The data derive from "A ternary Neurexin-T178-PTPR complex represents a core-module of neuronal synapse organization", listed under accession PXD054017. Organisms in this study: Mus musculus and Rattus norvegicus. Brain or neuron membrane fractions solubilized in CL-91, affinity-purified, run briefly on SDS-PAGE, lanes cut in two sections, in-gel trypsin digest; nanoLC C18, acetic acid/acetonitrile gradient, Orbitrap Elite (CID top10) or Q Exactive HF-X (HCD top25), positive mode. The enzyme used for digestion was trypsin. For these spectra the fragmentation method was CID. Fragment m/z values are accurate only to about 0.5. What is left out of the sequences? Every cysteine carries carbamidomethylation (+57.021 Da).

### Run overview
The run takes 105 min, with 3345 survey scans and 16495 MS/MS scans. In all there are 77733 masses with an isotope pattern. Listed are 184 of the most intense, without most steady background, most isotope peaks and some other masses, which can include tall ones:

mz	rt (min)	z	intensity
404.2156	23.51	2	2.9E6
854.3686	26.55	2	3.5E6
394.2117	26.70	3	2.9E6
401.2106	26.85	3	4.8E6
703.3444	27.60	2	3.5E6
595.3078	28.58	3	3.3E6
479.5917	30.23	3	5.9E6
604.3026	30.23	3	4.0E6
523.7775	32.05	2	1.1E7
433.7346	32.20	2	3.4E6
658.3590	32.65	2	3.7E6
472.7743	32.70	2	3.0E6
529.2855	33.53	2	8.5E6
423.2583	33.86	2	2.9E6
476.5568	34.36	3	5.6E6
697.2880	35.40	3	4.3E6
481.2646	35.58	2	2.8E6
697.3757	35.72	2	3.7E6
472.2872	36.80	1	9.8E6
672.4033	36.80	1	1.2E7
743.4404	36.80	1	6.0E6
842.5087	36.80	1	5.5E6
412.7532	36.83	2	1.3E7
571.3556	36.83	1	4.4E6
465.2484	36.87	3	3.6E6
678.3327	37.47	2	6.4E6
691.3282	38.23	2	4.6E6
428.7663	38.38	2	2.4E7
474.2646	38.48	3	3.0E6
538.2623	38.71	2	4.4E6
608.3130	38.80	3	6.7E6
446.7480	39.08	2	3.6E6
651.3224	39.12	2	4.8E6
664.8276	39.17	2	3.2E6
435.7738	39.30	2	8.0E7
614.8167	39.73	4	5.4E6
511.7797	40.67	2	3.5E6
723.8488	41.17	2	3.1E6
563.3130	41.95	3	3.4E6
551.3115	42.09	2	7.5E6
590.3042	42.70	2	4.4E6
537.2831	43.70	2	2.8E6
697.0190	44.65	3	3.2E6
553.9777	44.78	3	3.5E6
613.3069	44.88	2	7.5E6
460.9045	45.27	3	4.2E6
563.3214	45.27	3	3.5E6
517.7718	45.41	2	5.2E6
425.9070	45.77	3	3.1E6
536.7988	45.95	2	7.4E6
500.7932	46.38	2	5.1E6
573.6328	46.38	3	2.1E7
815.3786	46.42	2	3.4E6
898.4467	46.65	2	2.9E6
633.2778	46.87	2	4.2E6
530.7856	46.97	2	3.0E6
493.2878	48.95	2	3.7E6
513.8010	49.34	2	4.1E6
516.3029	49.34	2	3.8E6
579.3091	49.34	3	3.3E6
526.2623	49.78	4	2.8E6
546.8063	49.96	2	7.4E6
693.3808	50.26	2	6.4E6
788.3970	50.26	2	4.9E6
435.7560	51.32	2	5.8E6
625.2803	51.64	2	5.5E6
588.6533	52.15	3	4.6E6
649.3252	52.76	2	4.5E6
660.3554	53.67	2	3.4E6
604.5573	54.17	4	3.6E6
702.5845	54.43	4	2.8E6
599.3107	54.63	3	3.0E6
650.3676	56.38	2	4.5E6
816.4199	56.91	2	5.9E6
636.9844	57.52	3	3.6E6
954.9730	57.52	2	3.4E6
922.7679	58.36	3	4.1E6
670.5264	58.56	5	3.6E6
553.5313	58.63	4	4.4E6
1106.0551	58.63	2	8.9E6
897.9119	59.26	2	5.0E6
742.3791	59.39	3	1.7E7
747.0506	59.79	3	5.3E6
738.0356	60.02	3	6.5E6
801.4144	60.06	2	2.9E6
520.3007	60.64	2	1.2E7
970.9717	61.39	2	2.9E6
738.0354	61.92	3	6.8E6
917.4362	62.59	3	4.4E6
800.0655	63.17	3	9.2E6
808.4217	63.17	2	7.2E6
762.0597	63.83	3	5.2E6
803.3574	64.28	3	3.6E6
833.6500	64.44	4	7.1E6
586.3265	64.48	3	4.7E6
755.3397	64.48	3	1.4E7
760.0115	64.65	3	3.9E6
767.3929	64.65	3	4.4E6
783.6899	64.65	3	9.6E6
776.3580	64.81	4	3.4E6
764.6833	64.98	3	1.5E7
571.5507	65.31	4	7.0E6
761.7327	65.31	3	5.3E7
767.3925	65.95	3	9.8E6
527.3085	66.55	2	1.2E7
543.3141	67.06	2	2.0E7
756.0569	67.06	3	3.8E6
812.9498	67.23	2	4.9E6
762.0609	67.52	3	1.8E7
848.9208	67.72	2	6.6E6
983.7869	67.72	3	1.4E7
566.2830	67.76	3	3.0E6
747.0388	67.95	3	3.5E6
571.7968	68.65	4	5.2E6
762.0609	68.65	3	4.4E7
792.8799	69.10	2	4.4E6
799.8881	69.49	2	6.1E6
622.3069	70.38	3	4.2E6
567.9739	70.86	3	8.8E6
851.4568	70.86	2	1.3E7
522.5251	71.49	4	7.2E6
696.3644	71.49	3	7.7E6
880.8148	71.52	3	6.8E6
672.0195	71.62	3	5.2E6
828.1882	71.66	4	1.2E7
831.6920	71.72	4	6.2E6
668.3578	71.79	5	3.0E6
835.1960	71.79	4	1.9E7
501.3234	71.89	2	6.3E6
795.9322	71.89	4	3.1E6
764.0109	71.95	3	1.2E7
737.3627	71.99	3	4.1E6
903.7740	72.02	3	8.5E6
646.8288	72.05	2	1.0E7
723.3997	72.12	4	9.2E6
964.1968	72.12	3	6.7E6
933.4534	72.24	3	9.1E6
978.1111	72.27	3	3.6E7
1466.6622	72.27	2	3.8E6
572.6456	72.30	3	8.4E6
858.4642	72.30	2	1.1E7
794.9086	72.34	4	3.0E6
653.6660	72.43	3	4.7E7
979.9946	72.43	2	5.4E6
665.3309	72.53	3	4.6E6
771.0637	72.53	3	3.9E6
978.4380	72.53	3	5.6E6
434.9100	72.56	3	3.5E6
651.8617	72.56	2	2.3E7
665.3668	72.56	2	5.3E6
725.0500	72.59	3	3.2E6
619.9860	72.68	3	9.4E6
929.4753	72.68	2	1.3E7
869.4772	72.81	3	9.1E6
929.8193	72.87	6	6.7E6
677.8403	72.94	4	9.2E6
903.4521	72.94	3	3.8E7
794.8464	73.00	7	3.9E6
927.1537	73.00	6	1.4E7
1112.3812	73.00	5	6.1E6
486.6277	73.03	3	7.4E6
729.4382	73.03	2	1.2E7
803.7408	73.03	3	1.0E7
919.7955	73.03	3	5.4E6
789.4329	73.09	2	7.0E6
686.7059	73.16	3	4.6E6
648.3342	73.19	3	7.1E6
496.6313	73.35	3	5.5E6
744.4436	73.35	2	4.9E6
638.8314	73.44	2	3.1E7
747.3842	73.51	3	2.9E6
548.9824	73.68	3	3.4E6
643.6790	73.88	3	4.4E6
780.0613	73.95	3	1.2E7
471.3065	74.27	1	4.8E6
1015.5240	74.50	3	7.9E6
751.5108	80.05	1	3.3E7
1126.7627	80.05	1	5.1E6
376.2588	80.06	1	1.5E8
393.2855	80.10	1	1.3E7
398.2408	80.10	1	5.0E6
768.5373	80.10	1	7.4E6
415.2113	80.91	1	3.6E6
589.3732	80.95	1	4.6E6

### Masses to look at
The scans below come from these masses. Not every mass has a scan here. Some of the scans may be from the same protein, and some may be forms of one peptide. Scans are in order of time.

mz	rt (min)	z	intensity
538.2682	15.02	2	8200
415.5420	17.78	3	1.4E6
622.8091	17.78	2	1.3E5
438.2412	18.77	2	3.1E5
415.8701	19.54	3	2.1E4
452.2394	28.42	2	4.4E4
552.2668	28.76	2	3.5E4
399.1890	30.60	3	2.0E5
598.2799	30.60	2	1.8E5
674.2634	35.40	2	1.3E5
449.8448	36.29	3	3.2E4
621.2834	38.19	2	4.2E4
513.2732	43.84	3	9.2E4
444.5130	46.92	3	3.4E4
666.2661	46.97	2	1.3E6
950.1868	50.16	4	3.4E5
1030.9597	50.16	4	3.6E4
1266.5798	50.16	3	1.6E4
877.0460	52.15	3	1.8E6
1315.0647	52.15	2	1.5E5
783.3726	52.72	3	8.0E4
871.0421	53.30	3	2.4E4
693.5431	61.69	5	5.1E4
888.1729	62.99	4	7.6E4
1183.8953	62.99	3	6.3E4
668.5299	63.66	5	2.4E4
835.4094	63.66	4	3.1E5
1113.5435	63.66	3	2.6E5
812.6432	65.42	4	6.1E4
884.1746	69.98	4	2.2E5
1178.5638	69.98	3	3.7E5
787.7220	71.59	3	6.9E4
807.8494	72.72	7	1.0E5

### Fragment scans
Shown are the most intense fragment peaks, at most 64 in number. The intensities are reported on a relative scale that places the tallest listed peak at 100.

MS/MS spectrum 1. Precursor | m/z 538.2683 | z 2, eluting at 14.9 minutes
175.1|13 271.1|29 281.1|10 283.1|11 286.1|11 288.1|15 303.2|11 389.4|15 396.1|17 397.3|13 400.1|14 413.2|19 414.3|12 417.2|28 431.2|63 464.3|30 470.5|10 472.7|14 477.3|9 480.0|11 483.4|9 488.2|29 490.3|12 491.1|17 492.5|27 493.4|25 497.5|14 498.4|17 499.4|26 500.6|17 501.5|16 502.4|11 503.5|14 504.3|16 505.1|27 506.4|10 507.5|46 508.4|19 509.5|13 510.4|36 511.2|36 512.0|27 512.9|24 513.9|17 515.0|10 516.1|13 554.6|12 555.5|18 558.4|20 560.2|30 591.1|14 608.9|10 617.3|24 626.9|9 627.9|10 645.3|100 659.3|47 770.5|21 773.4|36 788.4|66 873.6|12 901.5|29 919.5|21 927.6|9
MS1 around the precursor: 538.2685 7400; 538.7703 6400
Possible sequences: {"MREVEQQR": "very high, 99%"}
Protein: Protein bassoon (Bsn, O88737)
Marked peaks: 175.1 (y1+), 271.1 (b2-NH3+), 286.1 (y2-NH3+), 288.1 (b2+), 303.2 (y2+), 400.1 (b3-NH3+), 413.2 (y3-H2O+), 417.2 (b3+), 431.2 (y3+), 472.7 (y7++), 560.2 (y4+), 645.3 (b5+), 659.3 (y5+), 773.4 (b6+), 788.4 (y6+)

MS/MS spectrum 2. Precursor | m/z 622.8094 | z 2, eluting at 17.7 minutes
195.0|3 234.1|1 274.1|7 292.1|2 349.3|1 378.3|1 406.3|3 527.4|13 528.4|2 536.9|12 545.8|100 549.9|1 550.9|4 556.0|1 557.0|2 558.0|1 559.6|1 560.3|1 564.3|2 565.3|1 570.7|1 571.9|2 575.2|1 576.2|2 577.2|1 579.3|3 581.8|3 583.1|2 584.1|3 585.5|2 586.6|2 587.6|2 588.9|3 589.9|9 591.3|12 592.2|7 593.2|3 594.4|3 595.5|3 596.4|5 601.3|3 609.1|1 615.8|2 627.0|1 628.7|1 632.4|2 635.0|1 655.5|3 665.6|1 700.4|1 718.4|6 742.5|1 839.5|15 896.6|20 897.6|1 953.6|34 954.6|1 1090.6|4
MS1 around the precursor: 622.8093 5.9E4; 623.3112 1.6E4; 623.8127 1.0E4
Possible sequences: {"GPHGGPSQPTGPR": "very high, 99%"}
Protein: Protein bassoon (Bsn, O88737)
Marked peaks: 274.1 (b3-H2O+), 292.1 (b3+), 406.3 (b5+), 527.4 (y5+), 528.4 (y5+ isotope), 536.9 (y11-H2O++), 545.8 (y11++), 585.5 (y12-H2O++), 594.4 (y12++), 655.5 (y6+), 718.4 (b8+), 839.5 (y8+), 896.6 (y9+), 897.6 (y9+ isotope), 953.6 (y10+), 954.6 (y10+ isotope), 1090.6 (y11+)

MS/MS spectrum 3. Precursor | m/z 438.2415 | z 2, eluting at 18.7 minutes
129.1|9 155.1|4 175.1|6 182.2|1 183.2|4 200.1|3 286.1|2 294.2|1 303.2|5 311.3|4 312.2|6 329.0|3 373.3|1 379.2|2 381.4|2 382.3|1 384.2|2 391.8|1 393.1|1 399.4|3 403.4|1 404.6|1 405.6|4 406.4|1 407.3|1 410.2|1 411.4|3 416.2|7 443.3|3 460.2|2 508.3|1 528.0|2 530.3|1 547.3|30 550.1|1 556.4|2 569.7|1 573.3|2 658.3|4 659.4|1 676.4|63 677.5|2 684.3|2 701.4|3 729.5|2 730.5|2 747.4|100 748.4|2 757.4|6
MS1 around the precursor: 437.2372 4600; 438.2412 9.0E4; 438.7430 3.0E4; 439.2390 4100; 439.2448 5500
Possible sequences: {"KAEMLQR": "very high, 99%"}
Protein: Protein bassoon (Bsn, O88737)
Marked peaks: 175.1 (y1+), 183.2 (b2-NH3+), 200.1 (b2+), 286.1 (y2-NH3+), 303.2 (y2+), 311.3 (b3-H2O+), 312.2 (b3-NH3+), 416.2 (y3+), 443.3 (b4-NH3+), 460.2 (b4+), 547.3 (y4+), 573.3 (b5+), 658.3 (y5-H2O+), 676.4 (y5+), 677.5 (y5+ isotope), 701.4 (b6+), 747.4 (y6+), 748.4 (y6+ isotope)

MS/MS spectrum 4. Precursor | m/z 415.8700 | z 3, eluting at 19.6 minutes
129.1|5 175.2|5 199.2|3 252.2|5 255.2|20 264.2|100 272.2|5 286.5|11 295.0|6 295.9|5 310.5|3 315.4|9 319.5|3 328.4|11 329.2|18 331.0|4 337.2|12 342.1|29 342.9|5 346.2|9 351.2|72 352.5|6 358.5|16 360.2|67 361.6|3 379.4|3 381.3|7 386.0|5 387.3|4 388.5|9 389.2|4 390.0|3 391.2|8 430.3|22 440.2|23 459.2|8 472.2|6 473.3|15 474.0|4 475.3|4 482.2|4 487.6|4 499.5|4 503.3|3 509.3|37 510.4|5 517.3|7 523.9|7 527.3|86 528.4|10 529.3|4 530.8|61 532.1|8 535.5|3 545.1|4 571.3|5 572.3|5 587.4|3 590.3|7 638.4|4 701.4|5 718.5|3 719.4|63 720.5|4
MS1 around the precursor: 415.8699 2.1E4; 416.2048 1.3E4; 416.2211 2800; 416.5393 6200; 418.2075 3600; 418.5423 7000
Possible sequences: {"GPHGGPSQ[Deamidated]PTGPR": "very high, 99%"}
Protein: Protein bassoon (Bsn, O88737)
Marked peaks: 252.2 (b6++), 255.2 (y2-NH3+), 264.2 (a3+), 272.2 (y2+), 329.2 (y3+), 351.2 (b8-H2O++), 360.2 (b8++), 430.3 (y4+), 459.2 (b10++), 503.3 (b6+), 509.3 (y5-H2O+), 527.3 (y5+), 528.4 (y5+ isotope), 572.3 (b7-H2O+), 590.3 (b7+), 719.4 (b8+), 720.5 (b8+ isotope)

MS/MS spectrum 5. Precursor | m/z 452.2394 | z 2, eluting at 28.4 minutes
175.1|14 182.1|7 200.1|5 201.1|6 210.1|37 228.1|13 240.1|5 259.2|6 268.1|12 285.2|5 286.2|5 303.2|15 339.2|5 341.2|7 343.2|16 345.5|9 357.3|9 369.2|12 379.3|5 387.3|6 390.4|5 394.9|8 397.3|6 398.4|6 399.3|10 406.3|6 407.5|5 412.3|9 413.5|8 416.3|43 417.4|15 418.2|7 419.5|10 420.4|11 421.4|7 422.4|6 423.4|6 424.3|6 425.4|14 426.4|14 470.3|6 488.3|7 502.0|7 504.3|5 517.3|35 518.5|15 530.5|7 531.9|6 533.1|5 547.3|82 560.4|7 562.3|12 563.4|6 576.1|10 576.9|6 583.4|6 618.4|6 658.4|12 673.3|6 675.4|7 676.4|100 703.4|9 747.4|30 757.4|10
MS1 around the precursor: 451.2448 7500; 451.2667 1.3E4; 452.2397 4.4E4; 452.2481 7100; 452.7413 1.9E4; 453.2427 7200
Relative to scan 3, this peptide measures about 28.00 Da heavier. The peaks in common include scan 3's y1+, y2+, y3+, y4+, y5+ and y6+. Shifted by that mass: that scan's b2+ to 228.1, b4+ to 488.3.
Possible sequences: {"[Formyl]-KAEMLQR": "low, 60%", "K[Formyl]AEMLQR": "very low, 30%"}
Protein: Protein bassoon (Bsn, O88737)
Marked peaks (best match): 175.1 (y1+), 200.1 (a2+), 210.1 (b2-H2O+), 228.1 (b2+), 285.2 (y2-H2O+), 286.2 (y2-NH3+), 303.2 (y2+), 339.2 (b3-H2O+), 357.3 (b3+), 399.3 (y3-NH3+), 416.3 (y3+), 417.4 (y3+ isotope), 470.3 (b4-H2O+), 488.3 (b4+), 547.3 (y4+), 583.4 (b5-H2O+), 676.4 (y5+), 747.4 (y6+)

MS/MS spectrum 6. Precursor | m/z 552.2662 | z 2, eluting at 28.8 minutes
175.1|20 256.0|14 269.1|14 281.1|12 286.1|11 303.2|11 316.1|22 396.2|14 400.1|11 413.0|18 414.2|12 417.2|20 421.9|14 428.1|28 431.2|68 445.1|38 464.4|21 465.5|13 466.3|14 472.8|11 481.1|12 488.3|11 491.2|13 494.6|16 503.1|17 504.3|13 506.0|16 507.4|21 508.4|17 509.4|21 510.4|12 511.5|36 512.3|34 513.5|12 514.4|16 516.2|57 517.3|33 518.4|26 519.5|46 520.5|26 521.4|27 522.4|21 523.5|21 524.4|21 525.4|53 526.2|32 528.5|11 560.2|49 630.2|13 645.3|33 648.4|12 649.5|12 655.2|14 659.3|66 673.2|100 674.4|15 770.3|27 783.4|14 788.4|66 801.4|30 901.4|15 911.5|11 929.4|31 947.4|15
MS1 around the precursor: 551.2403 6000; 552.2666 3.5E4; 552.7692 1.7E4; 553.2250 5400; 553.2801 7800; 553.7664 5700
Compared with scan 1, this peptide measures about 28.00 Da heavier. Shared peaks include scan 1's y1+, y2+, y3+, y4+, y5+, y6+ and y7++. Moved by the same mass: scan 1's b2+ to 316.1, b3+ to 445.1, b5+ to 673.2, b6+ to 801.4.
Possible sequences: {"[Formyl]-MREVEQQR": "high, 90%"}
Protein: Protein bassoon (Bsn, O88737)
Marked peaks: 175.1 (y1+), 286.1 (y2-NH3+), 303.2 (y2+), 316.1 (b2+), 417.2 (a3+), 428.1 (b3-NH3+), 431.2 (y3+), 445.1 (b3+), 472.8 (y7++), 560.2 (y4+), 655.2 (b5-H2O+), 659.3 (y5+), 673.2 (b5+), 674.4 (b5+ isotope), 770.3 (y6-H2O+), 788.4 (y6+), 801.4 (b6+), 901.4 (a7+), 929.4 (b7+)

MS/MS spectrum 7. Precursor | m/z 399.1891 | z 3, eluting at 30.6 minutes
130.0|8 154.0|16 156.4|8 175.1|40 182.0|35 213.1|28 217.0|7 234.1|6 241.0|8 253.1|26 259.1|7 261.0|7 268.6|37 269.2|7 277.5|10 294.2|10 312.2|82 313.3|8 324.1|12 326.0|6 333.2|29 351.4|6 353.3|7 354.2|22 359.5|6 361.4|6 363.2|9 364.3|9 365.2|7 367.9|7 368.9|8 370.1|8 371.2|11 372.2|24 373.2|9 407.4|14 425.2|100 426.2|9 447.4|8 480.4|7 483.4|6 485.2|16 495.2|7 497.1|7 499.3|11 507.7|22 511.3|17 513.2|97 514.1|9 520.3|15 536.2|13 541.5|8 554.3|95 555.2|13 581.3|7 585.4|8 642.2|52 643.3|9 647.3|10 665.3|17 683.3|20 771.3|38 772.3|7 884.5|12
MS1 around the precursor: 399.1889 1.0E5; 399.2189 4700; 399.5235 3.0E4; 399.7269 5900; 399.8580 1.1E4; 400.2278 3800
Possible sequences: {"QAAE[Dehydrated]MEELHR": "low, 40%", "QAAEMEE[Dehydrated]LHR": "very low, 20%", "QAAEME[Dehydrated]ELHR": "very low, 10%"}
Protein: Protein bassoon (Bsn, O88737) (or a close relative), if the peptide is right
Marked peaks (best match): 175.1 (y1+), 182.0 (b2-H2O+), 213.1 (y3++), 253.1 (b3-H2O+), 294.2 (y2-H2O+), 312.2 (y2+), 333.2 (y5-H2O++ or y8+++), 354.2 (a4+), 425.2 (y3+), 426.2 (y3+ isotope), 495.2 (b5-H2O+), 511.3 (b9++), 513.2 (b5+), 514.1 (b5+ isotope), 536.2 (y4-H2O+), 554.3 (y4+), 555.2 (y4+ isotope), 642.2 (b6+), 643.3 (b6+ isotope), 665.3 (y5-H2O+), 683.3 (y5+), 771.3 (b7+), 772.3 (b7+ isotope), 884.5 (b8+)

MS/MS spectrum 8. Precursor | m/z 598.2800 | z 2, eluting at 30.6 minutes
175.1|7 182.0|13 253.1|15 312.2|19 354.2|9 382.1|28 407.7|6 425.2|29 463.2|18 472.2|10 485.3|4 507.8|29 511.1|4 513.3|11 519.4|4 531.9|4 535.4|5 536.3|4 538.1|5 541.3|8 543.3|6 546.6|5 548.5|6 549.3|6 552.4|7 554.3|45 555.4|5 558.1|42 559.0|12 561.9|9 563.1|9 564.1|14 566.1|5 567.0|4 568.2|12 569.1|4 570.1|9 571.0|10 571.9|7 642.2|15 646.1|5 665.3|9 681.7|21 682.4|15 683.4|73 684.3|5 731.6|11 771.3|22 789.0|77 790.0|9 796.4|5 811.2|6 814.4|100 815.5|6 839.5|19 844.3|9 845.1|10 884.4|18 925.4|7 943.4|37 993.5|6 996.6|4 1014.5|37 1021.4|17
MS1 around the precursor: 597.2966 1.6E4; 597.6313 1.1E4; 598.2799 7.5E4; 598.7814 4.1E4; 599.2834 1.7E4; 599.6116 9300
Possible sequences: no peptide assigned

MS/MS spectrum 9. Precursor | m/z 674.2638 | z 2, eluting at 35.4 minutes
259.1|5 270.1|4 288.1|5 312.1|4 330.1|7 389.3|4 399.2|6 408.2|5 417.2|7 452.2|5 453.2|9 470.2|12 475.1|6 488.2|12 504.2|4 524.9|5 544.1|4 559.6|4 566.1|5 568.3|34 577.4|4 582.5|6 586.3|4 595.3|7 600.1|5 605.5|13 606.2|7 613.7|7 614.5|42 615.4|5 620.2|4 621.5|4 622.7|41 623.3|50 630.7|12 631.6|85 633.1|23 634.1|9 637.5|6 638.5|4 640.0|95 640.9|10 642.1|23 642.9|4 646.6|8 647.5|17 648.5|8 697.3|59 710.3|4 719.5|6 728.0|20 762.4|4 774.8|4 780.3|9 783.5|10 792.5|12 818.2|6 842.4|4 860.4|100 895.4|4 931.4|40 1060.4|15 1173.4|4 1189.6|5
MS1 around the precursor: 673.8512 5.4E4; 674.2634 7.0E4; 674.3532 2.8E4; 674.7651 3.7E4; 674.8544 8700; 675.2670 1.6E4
Possible sequences: {"SAEEAYEDM[Oxidation]MR": "low, 60%", "SAEEAYEDMM[Oxidation]R": "very low, 35%"}
Protein: Protein bassoon (Bsn, O88737)
Marked peaks (best match): 270.1 (b3-H2O+), 389.3 (a4+), 399.2 (b4-H2O+), 417.2 (b4+), 453.2 (y3+), 470.2 (b5-H2O+), 488.2 (b5+), 568.3 (y4+), 595.3 (y9++), 630.7 (y10++), 633.1 (b6-H2O+), 634.1 (b6-H2O+ isotope), 697.3 (y5+), 762.4 (b7-H2O+), 780.3 (b7+), 842.4 (y6-H2O+), 860.4 (y6+), 895.4 (b8+), 931.4 (y7+), 1060.4 (y8+), 1173.4 (b10+), 1189.6 (y9+)

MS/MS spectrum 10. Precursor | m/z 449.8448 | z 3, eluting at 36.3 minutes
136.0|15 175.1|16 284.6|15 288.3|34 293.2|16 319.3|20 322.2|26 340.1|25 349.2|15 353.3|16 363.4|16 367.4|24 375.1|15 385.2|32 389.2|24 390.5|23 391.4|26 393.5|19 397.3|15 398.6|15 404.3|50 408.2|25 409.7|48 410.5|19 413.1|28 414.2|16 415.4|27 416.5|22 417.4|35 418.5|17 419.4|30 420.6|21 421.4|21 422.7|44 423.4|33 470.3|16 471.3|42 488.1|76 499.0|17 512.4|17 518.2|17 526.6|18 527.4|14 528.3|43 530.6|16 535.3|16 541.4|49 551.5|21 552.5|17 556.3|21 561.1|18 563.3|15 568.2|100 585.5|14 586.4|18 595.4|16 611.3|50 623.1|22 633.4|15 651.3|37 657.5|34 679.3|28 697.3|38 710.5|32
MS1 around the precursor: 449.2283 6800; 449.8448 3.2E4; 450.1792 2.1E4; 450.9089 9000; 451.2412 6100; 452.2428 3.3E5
Possible sequences: {"SAEEAYEDMM[Oxidation]R": "moderate, 75%", "SAEEAYEDM[Oxidation]MR": "very low, 20%"}
Protein: Protein bassoon (Bsn, O88737)
Marked peaks (best match): 136.0 (imm. Y), 175.1 (y1+), 288.3 (b3+), 322.2 (y2+), 349.2 (y5++), 488.1 (b5+), 568.2 (y4+), 595.4 (y9++), 651.3 (b6+), 697.3 (y5+)

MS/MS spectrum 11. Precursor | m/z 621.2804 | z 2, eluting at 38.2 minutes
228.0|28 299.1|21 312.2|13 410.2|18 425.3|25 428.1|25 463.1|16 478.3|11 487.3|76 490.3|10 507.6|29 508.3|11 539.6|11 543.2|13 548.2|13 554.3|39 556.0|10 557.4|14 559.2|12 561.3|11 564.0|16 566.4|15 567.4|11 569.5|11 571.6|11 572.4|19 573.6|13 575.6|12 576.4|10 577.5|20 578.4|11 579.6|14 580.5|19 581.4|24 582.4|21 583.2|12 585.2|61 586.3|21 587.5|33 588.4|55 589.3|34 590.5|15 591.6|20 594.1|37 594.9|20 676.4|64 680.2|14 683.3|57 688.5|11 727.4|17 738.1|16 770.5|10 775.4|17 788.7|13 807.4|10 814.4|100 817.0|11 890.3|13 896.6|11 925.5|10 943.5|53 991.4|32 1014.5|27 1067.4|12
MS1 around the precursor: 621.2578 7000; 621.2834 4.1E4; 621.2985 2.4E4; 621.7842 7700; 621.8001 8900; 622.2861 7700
Possible sequences: {"[Formyl]-QAAEMEELHR": "high, 90%"}
Protein: Protein bassoon (Bsn, O88737) (or a close relative)
Marked peaks: 228.0 (b2+), 299.1 (b3+), 312.2 (y2+), 410.2 (b4-H2O+), 425.3 (y3+), 428.1 (b4+), 543.2 (y9++), 554.3 (y4+), 559.2 (b5+), 683.3 (y5+), 814.4 (y6+), 943.5 (y7+), 1014.5 (y8+), 1067.4 (b9+)

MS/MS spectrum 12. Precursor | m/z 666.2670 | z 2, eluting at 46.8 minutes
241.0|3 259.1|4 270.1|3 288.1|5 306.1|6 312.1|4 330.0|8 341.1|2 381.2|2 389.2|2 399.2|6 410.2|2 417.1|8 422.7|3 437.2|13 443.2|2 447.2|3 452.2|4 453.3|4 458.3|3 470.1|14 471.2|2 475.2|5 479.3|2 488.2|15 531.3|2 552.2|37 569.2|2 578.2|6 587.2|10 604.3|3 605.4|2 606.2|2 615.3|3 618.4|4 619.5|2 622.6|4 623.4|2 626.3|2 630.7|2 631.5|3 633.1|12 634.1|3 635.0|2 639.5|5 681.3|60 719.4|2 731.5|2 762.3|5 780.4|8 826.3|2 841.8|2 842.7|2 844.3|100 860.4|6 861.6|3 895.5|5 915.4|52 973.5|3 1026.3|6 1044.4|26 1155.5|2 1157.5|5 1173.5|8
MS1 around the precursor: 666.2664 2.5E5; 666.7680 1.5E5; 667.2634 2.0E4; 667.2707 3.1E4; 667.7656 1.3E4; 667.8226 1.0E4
Possible sequences: {"SAEEAYEDMMR": "very high, 99%"}
Protein: Protein bassoon (Bsn, O88737)
Marked peaks: 270.1 (b3-H2O+), 288.1 (b3+), 306.1 (y2+), 341.1 (y5++), 389.2 (a4+), 399.2 (b4-H2O+), 417.1 (b4+), 422.7 (y6++), 437.2 (y3+), 458.3 (y7++), 470.1 (b5-H2O+), 471.2 (b5-H2O+ isotope), 488.2 (b5+), 552.2 (y4+), 587.2 (y9++), 633.1 (b6-H2O+), 634.1 (b6-H2O+ isotope), 681.3 (y5+), 762.3 (b7-H2O+), 780.4 (b7+), 826.3 (y6-H2O+), 844.3 (y6+), 915.4 (y7+), 1044.4 (y8+), 1155.5 (y9-H2O+), 1157.5 (b10+), 1173.5 (y9+)

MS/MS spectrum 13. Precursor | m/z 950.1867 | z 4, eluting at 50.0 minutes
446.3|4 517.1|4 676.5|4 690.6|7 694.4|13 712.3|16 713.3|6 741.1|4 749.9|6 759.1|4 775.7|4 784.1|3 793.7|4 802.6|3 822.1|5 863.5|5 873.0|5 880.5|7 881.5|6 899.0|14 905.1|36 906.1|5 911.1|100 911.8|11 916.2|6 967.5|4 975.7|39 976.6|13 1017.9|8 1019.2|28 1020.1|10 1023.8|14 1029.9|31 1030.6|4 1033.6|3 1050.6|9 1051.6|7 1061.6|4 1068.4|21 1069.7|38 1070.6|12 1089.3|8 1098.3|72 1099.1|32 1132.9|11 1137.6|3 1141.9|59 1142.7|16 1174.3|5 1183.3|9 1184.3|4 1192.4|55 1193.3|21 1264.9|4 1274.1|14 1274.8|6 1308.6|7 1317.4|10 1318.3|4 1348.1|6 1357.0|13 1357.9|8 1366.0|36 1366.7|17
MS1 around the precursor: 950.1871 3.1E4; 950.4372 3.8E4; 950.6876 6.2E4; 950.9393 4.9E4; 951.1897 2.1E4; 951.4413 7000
Possible sequences: {"GEHSSTLPASTPSYTSGTSPTSLSSLEEDSDSSPSRR": "high, 90%"}
Protein: Protein bassoon (Bsn, O88737)
Marked peaks: 446.3 (y8++), 694.4 (b7-H2O+), 712.3 (b7+), 713.3 (b7+ isotope), 880.5 (b9+), 911.1 (y26+++), 967.5 (b10+), 975.7 (y18++), 1019.2 (y19++), 1029.9 (y30+++), 1050.6 (b11-H2O+), 1051.6 (b11-H2O+ isotope), 1068.4 (b11+), 1069.7 (y20++), 1098.3 (y21++), 1137.6 (a12+), 1141.9 (y22++), 1183.3 (y23-H2O++), 1192.4 (y23++), 1274.1 (y24++), 1317.4 (y25++), 1366.0 (y26++)

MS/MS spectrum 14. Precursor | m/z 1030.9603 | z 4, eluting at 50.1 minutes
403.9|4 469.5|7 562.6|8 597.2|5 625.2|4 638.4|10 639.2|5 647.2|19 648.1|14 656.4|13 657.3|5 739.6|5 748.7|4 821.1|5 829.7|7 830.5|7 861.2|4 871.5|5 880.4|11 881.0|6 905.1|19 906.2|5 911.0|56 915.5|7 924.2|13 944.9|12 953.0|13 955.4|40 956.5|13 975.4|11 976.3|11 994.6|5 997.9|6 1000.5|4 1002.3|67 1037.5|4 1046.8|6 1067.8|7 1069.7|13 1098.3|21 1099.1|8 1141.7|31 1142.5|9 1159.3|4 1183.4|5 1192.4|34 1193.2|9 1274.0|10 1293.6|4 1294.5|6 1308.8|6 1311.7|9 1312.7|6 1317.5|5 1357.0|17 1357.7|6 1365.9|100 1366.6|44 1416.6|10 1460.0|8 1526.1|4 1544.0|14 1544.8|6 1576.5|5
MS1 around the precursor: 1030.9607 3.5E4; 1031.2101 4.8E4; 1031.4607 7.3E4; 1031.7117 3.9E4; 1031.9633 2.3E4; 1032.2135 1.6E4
Possible sequences: none found

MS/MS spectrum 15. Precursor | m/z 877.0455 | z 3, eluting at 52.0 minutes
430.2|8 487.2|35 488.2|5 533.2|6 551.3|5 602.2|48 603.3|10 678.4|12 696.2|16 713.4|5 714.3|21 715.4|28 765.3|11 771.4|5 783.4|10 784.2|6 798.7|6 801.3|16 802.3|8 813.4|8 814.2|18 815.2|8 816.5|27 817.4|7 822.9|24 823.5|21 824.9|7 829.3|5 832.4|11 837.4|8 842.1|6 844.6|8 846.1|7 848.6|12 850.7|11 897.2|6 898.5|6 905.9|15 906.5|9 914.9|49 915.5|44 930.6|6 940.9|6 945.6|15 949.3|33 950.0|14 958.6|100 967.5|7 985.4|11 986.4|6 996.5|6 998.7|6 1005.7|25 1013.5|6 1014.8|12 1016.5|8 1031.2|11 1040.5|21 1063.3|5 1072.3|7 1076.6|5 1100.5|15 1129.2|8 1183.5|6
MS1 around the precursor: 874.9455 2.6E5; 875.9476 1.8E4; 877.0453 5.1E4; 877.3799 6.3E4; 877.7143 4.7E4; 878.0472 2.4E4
Possible sequences: {"SSCSEYSPSPSLDSEAETLDGGPTR": "very high, 99%"}
Protein: Protein bassoon (Bsn, O88737)
Marked peaks: 430.2 (y4+), 487.2 (y5+), 488.2 (y5+ isotope), 533.2 (b5-H2O+), 551.3 (b5+), 602.2 (y6+), 603.3 (y6+ isotope), 696.2 (b6-H2O+), 714.3 (b6+), 715.4 (y7+), 783.4 (b7-H2O+), 784.2 (b7-H2O+ isotope), 801.3 (b7+), 802.3 (b7+ isotope), 816.5 (y8+), 817.4 (y8+ isotope), 822.9 (y16++), 905.9 (y18-H2O++), 914.9 (y18++), 945.6 (y9+), 958.6 (y19++), 967.5 (b9-H2O+), 985.4 (b9+), 986.4 (b9+ isotope), 1014.8 (b19++), 1016.5 (y10+), 1031.2 (y20-H2O++), 1100.5 (b21++), 1129.2 (b22++)

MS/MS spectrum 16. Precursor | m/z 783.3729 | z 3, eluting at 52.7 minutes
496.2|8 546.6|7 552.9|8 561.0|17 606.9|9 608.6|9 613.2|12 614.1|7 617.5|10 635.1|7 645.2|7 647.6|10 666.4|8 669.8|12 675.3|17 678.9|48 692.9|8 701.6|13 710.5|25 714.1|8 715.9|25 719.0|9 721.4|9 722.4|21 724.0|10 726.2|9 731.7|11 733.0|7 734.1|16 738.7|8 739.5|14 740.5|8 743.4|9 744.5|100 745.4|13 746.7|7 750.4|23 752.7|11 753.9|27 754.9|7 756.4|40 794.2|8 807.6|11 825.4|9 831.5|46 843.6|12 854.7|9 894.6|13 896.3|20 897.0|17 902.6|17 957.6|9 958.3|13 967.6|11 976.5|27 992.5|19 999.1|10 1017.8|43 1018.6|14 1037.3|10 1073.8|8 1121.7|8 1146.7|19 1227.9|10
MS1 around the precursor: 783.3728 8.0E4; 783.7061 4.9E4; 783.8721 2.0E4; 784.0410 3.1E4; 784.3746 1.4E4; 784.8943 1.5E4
Possible sequences: {"S[Phospho]KTPPSNLSPIEDASPTEELR": "low, 45%", "SKT[Phospho]PPSNLSPIEDASPTEELR": "low, 40%", "SKTPPS[Phospho]NLSPIEDASPTEELR": "very low, 10%"}
Protein: Protein bassoon (Bsn, O88737)
Marked peaks (best match): 552.9 (b11-H3PO4++), 617.5 (b12-H3PO4++), 666.4 (b12++), 678.9 (y12++), 710.5 (b14-H3PO4++), 722.4 (y13++), 724.0 (b13++), 744.5 (y6+), 745.4 (y6+ isotope), 831.5 (y7+), 894.6 (b9-H3PO4+), 902.6 (y8+), 976.5 (y18++), 992.5 (b9+), 1146.7 (y10+)

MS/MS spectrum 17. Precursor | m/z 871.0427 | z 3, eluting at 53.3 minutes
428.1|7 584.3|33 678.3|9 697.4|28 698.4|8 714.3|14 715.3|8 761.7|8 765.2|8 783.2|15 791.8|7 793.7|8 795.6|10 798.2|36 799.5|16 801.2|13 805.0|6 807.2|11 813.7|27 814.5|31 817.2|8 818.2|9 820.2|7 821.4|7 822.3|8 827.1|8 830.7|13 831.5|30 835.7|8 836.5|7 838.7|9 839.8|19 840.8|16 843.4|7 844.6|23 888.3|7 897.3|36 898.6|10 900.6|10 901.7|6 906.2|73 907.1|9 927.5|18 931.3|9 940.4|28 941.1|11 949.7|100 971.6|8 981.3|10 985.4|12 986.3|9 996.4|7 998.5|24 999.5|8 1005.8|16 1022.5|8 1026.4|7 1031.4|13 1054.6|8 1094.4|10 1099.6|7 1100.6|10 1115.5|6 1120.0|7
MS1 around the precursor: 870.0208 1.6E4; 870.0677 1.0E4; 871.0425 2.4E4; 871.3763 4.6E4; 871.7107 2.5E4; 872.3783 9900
Possible sequences: {"SSCSEYSPSPSLDSEAETLDGGPT[Dehydrated]R": "very low, 15%", "SSCSEYSPSPSLDSEAETLD[Dehydrated]GGPTR": "very low, 15%", "SSCSEYSPSPSLDSEAET[Dehydrated]LDGGPTR": "very low, 5%"}
Protein: Protein bassoon (Bsn, O88737), if the peptide is right
Marked peaks (best match): 584.3 (y6+), 697.4 (y7+), 698.4 (y7+ isotope), 714.3 (b6+), 715.3 (b6+ isotope), 798.2 (y8+ or b15-H2O++), 805.0 (y16-H2O++), 807.2 (b15++), 906.2 (y18++), 927.5 (y9+), 949.7 (y19++), 985.4 (b9+), 986.3 (b9+ isotope), 998.5 (y10+), 999.5 (y10+ isotope), 1100.6 (b21++), 1120.0 (b22-H2O++)

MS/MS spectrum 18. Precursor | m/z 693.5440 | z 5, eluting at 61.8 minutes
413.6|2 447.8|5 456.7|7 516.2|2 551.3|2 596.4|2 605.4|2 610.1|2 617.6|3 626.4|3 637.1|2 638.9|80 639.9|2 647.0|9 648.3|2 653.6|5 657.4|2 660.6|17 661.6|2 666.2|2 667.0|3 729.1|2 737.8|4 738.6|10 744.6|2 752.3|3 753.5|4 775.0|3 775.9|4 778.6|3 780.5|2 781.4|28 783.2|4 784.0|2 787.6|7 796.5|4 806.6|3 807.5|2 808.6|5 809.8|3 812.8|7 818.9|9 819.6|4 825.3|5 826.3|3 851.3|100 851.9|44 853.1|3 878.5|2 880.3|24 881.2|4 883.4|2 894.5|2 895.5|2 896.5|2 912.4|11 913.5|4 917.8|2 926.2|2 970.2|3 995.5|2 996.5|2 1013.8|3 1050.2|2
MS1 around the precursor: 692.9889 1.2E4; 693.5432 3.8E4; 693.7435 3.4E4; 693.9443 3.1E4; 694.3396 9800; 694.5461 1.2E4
Possible sequences: {"SKTPPSNLSPIEDASPTEELRQAAEMEELHR isolated at M+1": "moderate, 80%"}
Protein: Protein bassoon (Bsn, O88737), if the peptide is right
Marked peaks: 647.0 (y16+++), 781.4 (y20+++), 818.9 (y21+++), 851.3 (y22+++), 880.3 (y23+++), 912.4 (b9+), 913.5 (b9+ isotope)

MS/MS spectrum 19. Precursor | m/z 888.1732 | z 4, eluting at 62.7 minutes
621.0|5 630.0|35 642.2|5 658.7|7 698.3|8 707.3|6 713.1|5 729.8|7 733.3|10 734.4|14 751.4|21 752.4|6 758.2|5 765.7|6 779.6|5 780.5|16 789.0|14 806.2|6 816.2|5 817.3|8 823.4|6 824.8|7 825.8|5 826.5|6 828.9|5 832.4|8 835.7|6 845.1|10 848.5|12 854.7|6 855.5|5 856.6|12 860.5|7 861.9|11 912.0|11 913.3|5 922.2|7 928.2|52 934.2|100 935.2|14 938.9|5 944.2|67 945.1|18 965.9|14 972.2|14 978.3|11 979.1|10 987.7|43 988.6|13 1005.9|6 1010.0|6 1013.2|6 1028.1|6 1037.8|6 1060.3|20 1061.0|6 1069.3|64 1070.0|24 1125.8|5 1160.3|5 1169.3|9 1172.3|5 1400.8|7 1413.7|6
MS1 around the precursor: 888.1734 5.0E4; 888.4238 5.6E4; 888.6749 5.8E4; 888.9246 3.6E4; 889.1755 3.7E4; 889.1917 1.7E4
Possible sequences: {"SGSEYNLPAFM[Oxidation]SLYSPTETPSGSSTTPSSGRPLK": "high, 90%"}
Protein: Protein bassoon (Bsn, O88737)
Marked peaks: 630.0 (y19+++), 733.3 (b7-H2O+), 734.4 (b7-NH3+), 751.4 (b7+), 752.4 (b7+ isotope), 780.5 (y16++), 789.0 (b14++), 845.1 (y17++), 848.5 (b8+), 934.2 (y27+++), 944.2 (y19++), 987.7 (y20++), 1060.3 (y21-H2O++), 1069.3 (y21++), 1125.8 (y22++), 1169.3 (y23++), 1413.7 (b13+)

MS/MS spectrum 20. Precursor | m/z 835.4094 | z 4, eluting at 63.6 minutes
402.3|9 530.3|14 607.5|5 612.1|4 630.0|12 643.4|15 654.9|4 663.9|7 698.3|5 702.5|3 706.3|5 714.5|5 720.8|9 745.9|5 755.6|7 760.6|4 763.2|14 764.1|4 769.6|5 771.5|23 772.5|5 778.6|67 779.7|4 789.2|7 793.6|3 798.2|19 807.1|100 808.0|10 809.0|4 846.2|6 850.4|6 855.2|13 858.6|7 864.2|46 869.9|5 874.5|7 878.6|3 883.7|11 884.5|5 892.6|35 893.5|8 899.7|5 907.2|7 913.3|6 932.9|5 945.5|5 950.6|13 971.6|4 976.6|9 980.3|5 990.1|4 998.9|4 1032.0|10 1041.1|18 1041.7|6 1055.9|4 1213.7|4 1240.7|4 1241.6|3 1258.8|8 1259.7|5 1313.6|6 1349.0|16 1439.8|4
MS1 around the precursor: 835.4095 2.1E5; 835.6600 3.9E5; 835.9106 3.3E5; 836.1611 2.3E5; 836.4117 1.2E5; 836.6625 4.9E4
Possible sequences: {"LPHNATTGYEELLSEAGPAEPTDSSGALQGGLR": "high, 90%"}
Protein: Protein bassoon (Bsn, O88737)
Marked peaks: 402.3 (y4+), 530.3 (y5+), 630.0 (y13++), 643.4 (y6+), 663.9 (b12++), 714.5 (y7+), 771.5 (y8+), 772.5 (y8+ isotope), 778.6 (y16++), 798.2 (y17-H2O++), 807.1 (y17++), 855.2 (b16-H2O++), 858.6 (y9+), 864.2 (b16++), 883.7 (b17-H2O++), 892.6 (b17++), 907.2 (y19++), 945.5 (y10+), 950.6 (y20++), 976.6 (b19++), 1032.0 (b20-H2O++), 1041.1 (b20++), 1213.7 (b11+), 1240.7 (y13-H2O+), 1241.6 (y13-H2O+ isotope), 1258.8 (y13+), 1259.7 (y13+ isotope), 1349.0 (b27++), 1439.8 (b13+)

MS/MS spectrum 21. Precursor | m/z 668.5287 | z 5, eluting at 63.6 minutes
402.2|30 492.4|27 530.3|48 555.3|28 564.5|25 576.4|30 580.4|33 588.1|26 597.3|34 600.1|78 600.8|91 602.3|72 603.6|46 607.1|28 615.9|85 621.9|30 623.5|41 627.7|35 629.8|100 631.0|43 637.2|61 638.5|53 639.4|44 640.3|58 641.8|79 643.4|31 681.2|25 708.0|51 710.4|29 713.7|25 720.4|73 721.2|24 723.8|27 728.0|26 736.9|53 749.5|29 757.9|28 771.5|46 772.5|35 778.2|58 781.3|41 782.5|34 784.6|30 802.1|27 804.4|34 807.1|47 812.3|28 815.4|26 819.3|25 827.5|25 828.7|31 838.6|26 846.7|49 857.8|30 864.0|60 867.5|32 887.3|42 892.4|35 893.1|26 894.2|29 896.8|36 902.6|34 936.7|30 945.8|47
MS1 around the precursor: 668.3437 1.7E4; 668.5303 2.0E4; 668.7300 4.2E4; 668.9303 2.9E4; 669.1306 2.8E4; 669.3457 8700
Same neutral mass as scan 20, in a different charge state and at about the same time. The peaks in common include that scan's b16++, b17++, y4+, y5+, y6+, y8+ and y17++.
Possible sequences: {"LPHNATTGYEELLSEAGPAEPTDSSGALQGGLR": "high, 90%"}
Protein: Protein bassoon (Bsn, O88737)
Marked peaks: 402.2 (y4+), 530.3 (y5+), 643.4 (y6+), 771.5 (y8+), 807.1 (y17++), 864.0 (b16++), 892.4 (b17++)

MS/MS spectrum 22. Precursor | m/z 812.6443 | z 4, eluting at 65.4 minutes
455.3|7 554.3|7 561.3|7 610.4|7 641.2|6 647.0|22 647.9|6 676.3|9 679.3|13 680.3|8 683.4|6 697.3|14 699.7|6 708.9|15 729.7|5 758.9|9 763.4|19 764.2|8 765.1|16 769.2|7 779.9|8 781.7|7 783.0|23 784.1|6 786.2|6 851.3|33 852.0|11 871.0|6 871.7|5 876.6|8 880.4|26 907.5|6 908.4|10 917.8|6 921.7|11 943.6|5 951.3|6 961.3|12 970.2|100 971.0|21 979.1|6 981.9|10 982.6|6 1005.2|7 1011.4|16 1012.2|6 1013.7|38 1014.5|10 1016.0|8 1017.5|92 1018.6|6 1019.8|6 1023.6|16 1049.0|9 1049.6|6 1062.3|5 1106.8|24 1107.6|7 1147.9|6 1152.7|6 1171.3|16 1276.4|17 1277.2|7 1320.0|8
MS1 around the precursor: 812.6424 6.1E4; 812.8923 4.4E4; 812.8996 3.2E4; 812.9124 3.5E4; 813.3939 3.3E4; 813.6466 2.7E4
Against scan 11, the neutral mass is about 2006.00 Da heavier. The peaks in common include scan 11's y4+, y5+, y7+ and y8+.
Possible sequences: {"TPPSNLSPIEDASPTEELRQAAEMEELHR": "very high, 99%"}
Protein: Protein bassoon (Bsn, O88737) (or a close relative)
Marked peaks: 554.3 (y4+), 610.4 (b6+), 676.3 (y17+++), 679.3 (b7-H2O+), 683.4 (y5+), 697.3 (b7+), 851.3 (y22+++), 871.0 (y14++), 880.4 (y23+++), 907.5 (b9+), 921.7 (y15++), 943.6 (y7+), 970.2 (y16++), 1013.7 (y17++), 1014.5 (y8+), 1017.5 (y27+++), 1049.0 (y18++), 1106.8 (y19++), 1171.3 (y20++), 1276.4 (y22++)

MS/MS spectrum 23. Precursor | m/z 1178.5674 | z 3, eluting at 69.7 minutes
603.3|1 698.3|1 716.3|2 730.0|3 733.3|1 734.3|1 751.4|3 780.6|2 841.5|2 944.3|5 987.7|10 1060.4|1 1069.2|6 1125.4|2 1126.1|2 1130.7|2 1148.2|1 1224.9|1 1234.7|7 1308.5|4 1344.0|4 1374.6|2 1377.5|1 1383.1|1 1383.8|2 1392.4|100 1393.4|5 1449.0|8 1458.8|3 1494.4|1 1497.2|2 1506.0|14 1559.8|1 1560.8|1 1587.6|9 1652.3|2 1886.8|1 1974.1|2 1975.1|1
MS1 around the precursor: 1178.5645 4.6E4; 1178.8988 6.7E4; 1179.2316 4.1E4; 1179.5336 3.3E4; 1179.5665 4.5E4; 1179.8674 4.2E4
Relative to scan 19, this peptide measures about 15.98 Da lighter. Recurring here: that scan's b7+, y19++, y20++ and y21++.
Possible sequences: {"SGSEYNLPAFMSLYSPTETPSGSSTTPSSGRPLK": "high, 90%"}
Protein: Protein bassoon (Bsn, O88737)
Marked peaks: 730.0 (y15++), 751.4 (b7+), 841.5 (y8+), 944.3 (y19++), 987.7 (y20++), 1069.2 (y21++), 1234.7 (y24++), 1308.5 (y25++), 1344.0 (y26++), 1392.4 (y27++), 1449.0 (y28++), 1458.8 (y15+), 1506.0 (y29++), 1587.6 (y30++), 1974.1 (y20+)

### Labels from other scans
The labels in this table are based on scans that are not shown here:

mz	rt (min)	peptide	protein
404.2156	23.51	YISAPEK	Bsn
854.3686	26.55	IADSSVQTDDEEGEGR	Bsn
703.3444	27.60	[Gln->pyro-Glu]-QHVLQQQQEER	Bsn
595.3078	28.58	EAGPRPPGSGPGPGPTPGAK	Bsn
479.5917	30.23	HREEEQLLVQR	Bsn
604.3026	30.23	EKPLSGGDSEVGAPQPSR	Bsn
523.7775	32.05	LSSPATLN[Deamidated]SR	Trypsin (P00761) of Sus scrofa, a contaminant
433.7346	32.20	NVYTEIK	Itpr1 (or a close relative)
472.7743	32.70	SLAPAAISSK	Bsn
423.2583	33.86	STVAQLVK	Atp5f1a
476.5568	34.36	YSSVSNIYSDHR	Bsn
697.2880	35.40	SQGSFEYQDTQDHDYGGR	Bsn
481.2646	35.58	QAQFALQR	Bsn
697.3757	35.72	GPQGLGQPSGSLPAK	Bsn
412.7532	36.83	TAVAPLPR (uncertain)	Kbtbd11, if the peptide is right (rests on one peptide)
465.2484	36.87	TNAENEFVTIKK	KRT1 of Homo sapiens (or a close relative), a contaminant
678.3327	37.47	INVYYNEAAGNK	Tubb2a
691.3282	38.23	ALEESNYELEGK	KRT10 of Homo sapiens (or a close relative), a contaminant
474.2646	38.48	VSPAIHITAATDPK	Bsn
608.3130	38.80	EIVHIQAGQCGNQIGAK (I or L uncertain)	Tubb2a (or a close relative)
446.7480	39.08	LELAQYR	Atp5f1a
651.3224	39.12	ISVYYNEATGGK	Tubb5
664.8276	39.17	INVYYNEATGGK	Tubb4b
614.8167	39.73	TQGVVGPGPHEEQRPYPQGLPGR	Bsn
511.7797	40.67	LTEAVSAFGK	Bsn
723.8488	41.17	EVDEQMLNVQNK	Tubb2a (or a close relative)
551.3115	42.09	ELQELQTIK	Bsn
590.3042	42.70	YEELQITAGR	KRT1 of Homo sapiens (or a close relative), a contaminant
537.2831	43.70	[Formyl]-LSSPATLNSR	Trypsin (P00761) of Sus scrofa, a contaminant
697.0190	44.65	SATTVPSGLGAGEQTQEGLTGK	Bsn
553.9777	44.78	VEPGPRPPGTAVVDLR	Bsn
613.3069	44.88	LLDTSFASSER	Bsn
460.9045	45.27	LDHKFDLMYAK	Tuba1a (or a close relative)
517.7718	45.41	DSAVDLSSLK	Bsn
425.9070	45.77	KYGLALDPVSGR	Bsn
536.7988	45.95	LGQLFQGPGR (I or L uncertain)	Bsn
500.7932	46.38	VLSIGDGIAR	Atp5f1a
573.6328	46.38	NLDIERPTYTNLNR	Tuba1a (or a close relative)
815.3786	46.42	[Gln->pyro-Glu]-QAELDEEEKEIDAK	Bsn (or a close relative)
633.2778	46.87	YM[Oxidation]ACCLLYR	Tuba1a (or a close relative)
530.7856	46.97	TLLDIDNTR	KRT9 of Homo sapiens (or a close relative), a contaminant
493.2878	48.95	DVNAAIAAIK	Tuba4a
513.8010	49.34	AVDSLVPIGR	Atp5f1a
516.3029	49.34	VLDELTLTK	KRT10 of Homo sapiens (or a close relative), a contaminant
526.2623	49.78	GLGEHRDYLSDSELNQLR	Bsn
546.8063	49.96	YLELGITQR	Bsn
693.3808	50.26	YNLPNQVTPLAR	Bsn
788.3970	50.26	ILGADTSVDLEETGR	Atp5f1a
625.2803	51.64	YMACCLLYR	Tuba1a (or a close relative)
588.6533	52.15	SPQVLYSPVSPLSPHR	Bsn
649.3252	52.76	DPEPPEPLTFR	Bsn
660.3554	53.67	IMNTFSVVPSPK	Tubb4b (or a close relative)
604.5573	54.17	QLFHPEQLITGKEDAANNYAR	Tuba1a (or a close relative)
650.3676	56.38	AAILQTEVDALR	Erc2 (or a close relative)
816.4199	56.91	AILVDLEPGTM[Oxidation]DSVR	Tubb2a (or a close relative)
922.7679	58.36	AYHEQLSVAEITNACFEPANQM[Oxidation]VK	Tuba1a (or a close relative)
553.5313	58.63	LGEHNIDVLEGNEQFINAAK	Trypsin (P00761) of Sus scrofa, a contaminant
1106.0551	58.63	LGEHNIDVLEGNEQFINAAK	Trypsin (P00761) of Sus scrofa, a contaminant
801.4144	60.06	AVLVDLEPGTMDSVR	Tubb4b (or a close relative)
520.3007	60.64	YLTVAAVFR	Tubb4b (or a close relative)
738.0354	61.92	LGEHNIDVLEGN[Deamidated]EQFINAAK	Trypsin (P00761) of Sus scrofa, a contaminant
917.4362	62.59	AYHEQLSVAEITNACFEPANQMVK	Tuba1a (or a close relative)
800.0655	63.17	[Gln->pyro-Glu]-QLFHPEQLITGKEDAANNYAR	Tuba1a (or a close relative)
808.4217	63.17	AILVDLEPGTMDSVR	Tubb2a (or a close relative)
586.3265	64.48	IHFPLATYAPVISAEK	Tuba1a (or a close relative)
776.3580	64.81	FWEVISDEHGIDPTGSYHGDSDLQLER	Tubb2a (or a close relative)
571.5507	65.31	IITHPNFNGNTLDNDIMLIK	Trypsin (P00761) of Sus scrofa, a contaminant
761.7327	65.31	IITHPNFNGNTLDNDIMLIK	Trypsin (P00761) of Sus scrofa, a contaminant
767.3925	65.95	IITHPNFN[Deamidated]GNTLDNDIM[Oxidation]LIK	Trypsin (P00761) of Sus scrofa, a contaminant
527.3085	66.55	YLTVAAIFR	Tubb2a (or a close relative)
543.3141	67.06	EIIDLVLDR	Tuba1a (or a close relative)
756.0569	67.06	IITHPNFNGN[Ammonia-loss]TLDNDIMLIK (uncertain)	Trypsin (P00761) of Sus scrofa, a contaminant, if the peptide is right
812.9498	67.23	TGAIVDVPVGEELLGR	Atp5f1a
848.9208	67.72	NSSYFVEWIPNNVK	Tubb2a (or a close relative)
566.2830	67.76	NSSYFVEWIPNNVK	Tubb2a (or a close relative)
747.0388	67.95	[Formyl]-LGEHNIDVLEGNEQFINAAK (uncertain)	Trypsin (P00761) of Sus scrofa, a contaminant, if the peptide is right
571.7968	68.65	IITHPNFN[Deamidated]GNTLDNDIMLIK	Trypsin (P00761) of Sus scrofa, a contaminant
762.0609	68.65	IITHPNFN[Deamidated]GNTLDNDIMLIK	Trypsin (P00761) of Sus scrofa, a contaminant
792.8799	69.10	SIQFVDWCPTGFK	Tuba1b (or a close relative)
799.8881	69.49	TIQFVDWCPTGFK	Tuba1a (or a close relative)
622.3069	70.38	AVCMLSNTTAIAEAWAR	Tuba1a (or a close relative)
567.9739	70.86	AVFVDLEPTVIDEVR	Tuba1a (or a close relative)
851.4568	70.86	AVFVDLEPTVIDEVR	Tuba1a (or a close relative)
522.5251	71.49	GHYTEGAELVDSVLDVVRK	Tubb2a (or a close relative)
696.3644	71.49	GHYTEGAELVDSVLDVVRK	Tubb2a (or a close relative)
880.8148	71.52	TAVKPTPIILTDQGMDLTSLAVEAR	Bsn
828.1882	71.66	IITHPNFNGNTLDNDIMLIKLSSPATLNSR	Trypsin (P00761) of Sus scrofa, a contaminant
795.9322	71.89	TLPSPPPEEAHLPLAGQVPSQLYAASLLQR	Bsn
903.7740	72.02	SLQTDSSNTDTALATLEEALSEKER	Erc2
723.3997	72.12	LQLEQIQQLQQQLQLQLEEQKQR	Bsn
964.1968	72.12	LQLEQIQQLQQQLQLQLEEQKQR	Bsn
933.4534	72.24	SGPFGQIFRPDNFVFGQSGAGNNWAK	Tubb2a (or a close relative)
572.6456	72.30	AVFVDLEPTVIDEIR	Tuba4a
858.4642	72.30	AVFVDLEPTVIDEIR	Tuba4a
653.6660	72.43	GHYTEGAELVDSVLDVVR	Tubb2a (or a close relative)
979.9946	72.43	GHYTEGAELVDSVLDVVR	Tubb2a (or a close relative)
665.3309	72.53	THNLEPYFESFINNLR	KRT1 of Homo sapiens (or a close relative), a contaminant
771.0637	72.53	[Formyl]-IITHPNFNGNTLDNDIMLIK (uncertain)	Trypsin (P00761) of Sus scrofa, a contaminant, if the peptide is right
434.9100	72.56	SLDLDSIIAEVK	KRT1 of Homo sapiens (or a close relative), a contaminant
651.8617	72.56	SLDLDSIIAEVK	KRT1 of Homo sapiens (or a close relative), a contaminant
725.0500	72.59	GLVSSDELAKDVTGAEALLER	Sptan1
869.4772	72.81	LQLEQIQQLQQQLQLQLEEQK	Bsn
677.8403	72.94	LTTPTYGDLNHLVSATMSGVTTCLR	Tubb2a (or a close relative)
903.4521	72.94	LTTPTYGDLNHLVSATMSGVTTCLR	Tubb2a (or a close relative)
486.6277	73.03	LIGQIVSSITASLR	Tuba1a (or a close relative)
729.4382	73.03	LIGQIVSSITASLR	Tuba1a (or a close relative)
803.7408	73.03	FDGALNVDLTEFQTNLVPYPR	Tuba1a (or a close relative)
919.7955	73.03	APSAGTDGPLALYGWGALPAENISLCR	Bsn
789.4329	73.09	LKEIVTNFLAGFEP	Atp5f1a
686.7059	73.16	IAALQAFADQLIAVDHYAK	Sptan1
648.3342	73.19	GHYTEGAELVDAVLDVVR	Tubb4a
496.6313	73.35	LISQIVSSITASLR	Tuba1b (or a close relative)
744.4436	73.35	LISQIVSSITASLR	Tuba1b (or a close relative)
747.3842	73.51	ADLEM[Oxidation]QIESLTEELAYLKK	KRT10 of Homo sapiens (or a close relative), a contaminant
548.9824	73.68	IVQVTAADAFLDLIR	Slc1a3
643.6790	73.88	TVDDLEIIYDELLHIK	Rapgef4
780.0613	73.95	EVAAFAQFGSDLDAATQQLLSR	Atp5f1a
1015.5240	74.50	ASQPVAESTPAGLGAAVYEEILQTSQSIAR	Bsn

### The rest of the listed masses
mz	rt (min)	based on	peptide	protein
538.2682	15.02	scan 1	MREVEQQR	Bsn
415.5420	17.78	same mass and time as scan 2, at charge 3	GPHGGPSQPTGPR	Bsn
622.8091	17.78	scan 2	GPHGGPSQPTGPR	Bsn
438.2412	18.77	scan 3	KAEMLQR	Bsn
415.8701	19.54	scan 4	GPHGGPSQ[Deamidated]PTGPR	Bsn
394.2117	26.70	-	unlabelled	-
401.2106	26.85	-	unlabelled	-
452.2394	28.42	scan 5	[Formyl]-KAEMLQR (site uncertain)	Bsn
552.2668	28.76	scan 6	[Formyl]-MREVEQQR	Bsn
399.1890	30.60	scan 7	QAAE[Dehydrated]MEELHR (only a guess)	Bsn (or a close relative), if the peptide is right
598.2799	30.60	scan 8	unlabelled	-
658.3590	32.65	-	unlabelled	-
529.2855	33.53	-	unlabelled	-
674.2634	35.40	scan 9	SAEEAYEDM[Oxidation]MR (site uncertain)	Bsn
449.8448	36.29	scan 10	SAEEAYEDMM[Oxidation]R (site uncertain)	Bsn
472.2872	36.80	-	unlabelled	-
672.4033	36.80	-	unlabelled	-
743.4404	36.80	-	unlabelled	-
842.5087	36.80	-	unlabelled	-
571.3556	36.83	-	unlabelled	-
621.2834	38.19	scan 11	[Formyl]-QAAEMEELHR	Bsn (or a close relative)
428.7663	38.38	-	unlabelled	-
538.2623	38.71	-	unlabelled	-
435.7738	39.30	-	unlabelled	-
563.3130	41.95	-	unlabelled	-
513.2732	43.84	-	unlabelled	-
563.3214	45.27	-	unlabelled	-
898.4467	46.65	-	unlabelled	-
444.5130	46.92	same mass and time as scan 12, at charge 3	SAEEAYEDMMR	Bsn
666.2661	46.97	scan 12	SAEEAYEDMMR	Bsn
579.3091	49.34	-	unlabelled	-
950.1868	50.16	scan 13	GEHSSTLPASTPSYTSGTSPTSLSSLEEDSDSSPSRR	Bsn
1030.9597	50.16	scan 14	unlabelled	-
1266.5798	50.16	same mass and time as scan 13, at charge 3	GEHSSTLPASTPSYTSGTSPTSLSSLEEDSDSSPSRR	Bsn
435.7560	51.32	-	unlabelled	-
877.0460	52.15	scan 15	SSCSEYSPSPSLDSEAETLDGGPTR	Bsn
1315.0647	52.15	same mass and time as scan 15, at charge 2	SSCSEYSPSPSLDSEAETLDGGPTR	Bsn
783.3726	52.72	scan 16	S[Phospho]KTPPSNLSPIEDASPTEELR (site uncertain)	Bsn
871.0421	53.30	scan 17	SSCSEYSPSPSLDSEAETLDGGPT[Dehydrated]R (only a guess)	Bsn, if the peptide is right
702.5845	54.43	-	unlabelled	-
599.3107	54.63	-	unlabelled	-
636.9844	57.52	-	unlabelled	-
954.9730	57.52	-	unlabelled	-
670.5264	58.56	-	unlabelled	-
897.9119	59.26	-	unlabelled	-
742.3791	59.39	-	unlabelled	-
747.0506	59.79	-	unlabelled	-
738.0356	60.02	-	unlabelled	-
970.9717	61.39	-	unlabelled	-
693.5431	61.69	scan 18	SKTPPSNLSPIEDASPTEELRQAAEMEELHR isolated at M+1 (uncertain)	Bsn, if the peptide is right
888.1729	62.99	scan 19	SGSEYNLPAFM[Oxidation]SLYSPTETPSGSSTTPSSGRPLK	Bsn
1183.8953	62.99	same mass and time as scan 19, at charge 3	SGSEYNLPAFM[Oxidation]SLYSPTETPSGSSTTPSSGRPLK	Bsn
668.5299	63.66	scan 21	LPHNATTGYEELLSEAGPAEPTDSSGALQGGLR	Bsn
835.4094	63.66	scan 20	LPHNATTGYEELLSEAGPAEPTDSSGALQGGLR	Bsn
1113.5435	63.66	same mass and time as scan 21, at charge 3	LPHNATTGYEELLSEAGPAEPTDSSGALQGGLR	Bsn
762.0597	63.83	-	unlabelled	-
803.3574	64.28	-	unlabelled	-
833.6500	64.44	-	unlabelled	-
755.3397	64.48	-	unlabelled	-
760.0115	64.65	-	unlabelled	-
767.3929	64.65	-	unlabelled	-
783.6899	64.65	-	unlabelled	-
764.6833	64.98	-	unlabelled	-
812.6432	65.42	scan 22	TPPSNLSPIEDASPTEELRQAAEMEELHR	Bsn (or a close relative)
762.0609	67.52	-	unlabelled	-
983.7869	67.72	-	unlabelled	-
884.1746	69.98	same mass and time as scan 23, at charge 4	SGSEYNLPAFMSLYSPTETPSGSSTTPSSGRPLK	Bsn
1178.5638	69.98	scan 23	SGSEYNLPAFMSLYSPTETPSGSSTTPSSGRPLK	Bsn
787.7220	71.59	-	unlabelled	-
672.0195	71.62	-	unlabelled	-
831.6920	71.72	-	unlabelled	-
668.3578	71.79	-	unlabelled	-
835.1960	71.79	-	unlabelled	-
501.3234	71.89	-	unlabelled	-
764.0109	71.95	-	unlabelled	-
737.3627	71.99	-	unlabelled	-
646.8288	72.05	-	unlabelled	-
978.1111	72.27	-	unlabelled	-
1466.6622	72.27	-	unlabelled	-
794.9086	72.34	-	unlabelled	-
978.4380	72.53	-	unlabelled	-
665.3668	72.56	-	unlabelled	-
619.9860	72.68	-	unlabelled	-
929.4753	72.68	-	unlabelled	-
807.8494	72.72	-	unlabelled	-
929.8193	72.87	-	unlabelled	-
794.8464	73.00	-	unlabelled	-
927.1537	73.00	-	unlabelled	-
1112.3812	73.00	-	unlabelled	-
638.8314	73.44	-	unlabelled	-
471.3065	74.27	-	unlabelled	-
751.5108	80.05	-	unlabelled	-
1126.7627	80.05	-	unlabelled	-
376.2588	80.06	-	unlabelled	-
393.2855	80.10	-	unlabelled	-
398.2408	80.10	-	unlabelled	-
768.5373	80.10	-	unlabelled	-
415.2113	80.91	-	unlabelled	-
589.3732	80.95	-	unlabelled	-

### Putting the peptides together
- Scans 1, 2, 3, 4, 5, 6, 9, 10, 11, 12, 13, 15, 16, 19, 20, 21, 22 and 23: 11 peptides of Protein bassoon (Bsn, O88737). These scans cover residues 907-939, 987-1023, 1069-1076, 1100-1155, 1159-1210 and 1220-1232 of its 3942 residues. 2 of the peptides could also come from a close relative. Scans 7, 17 and 18 may belong here too.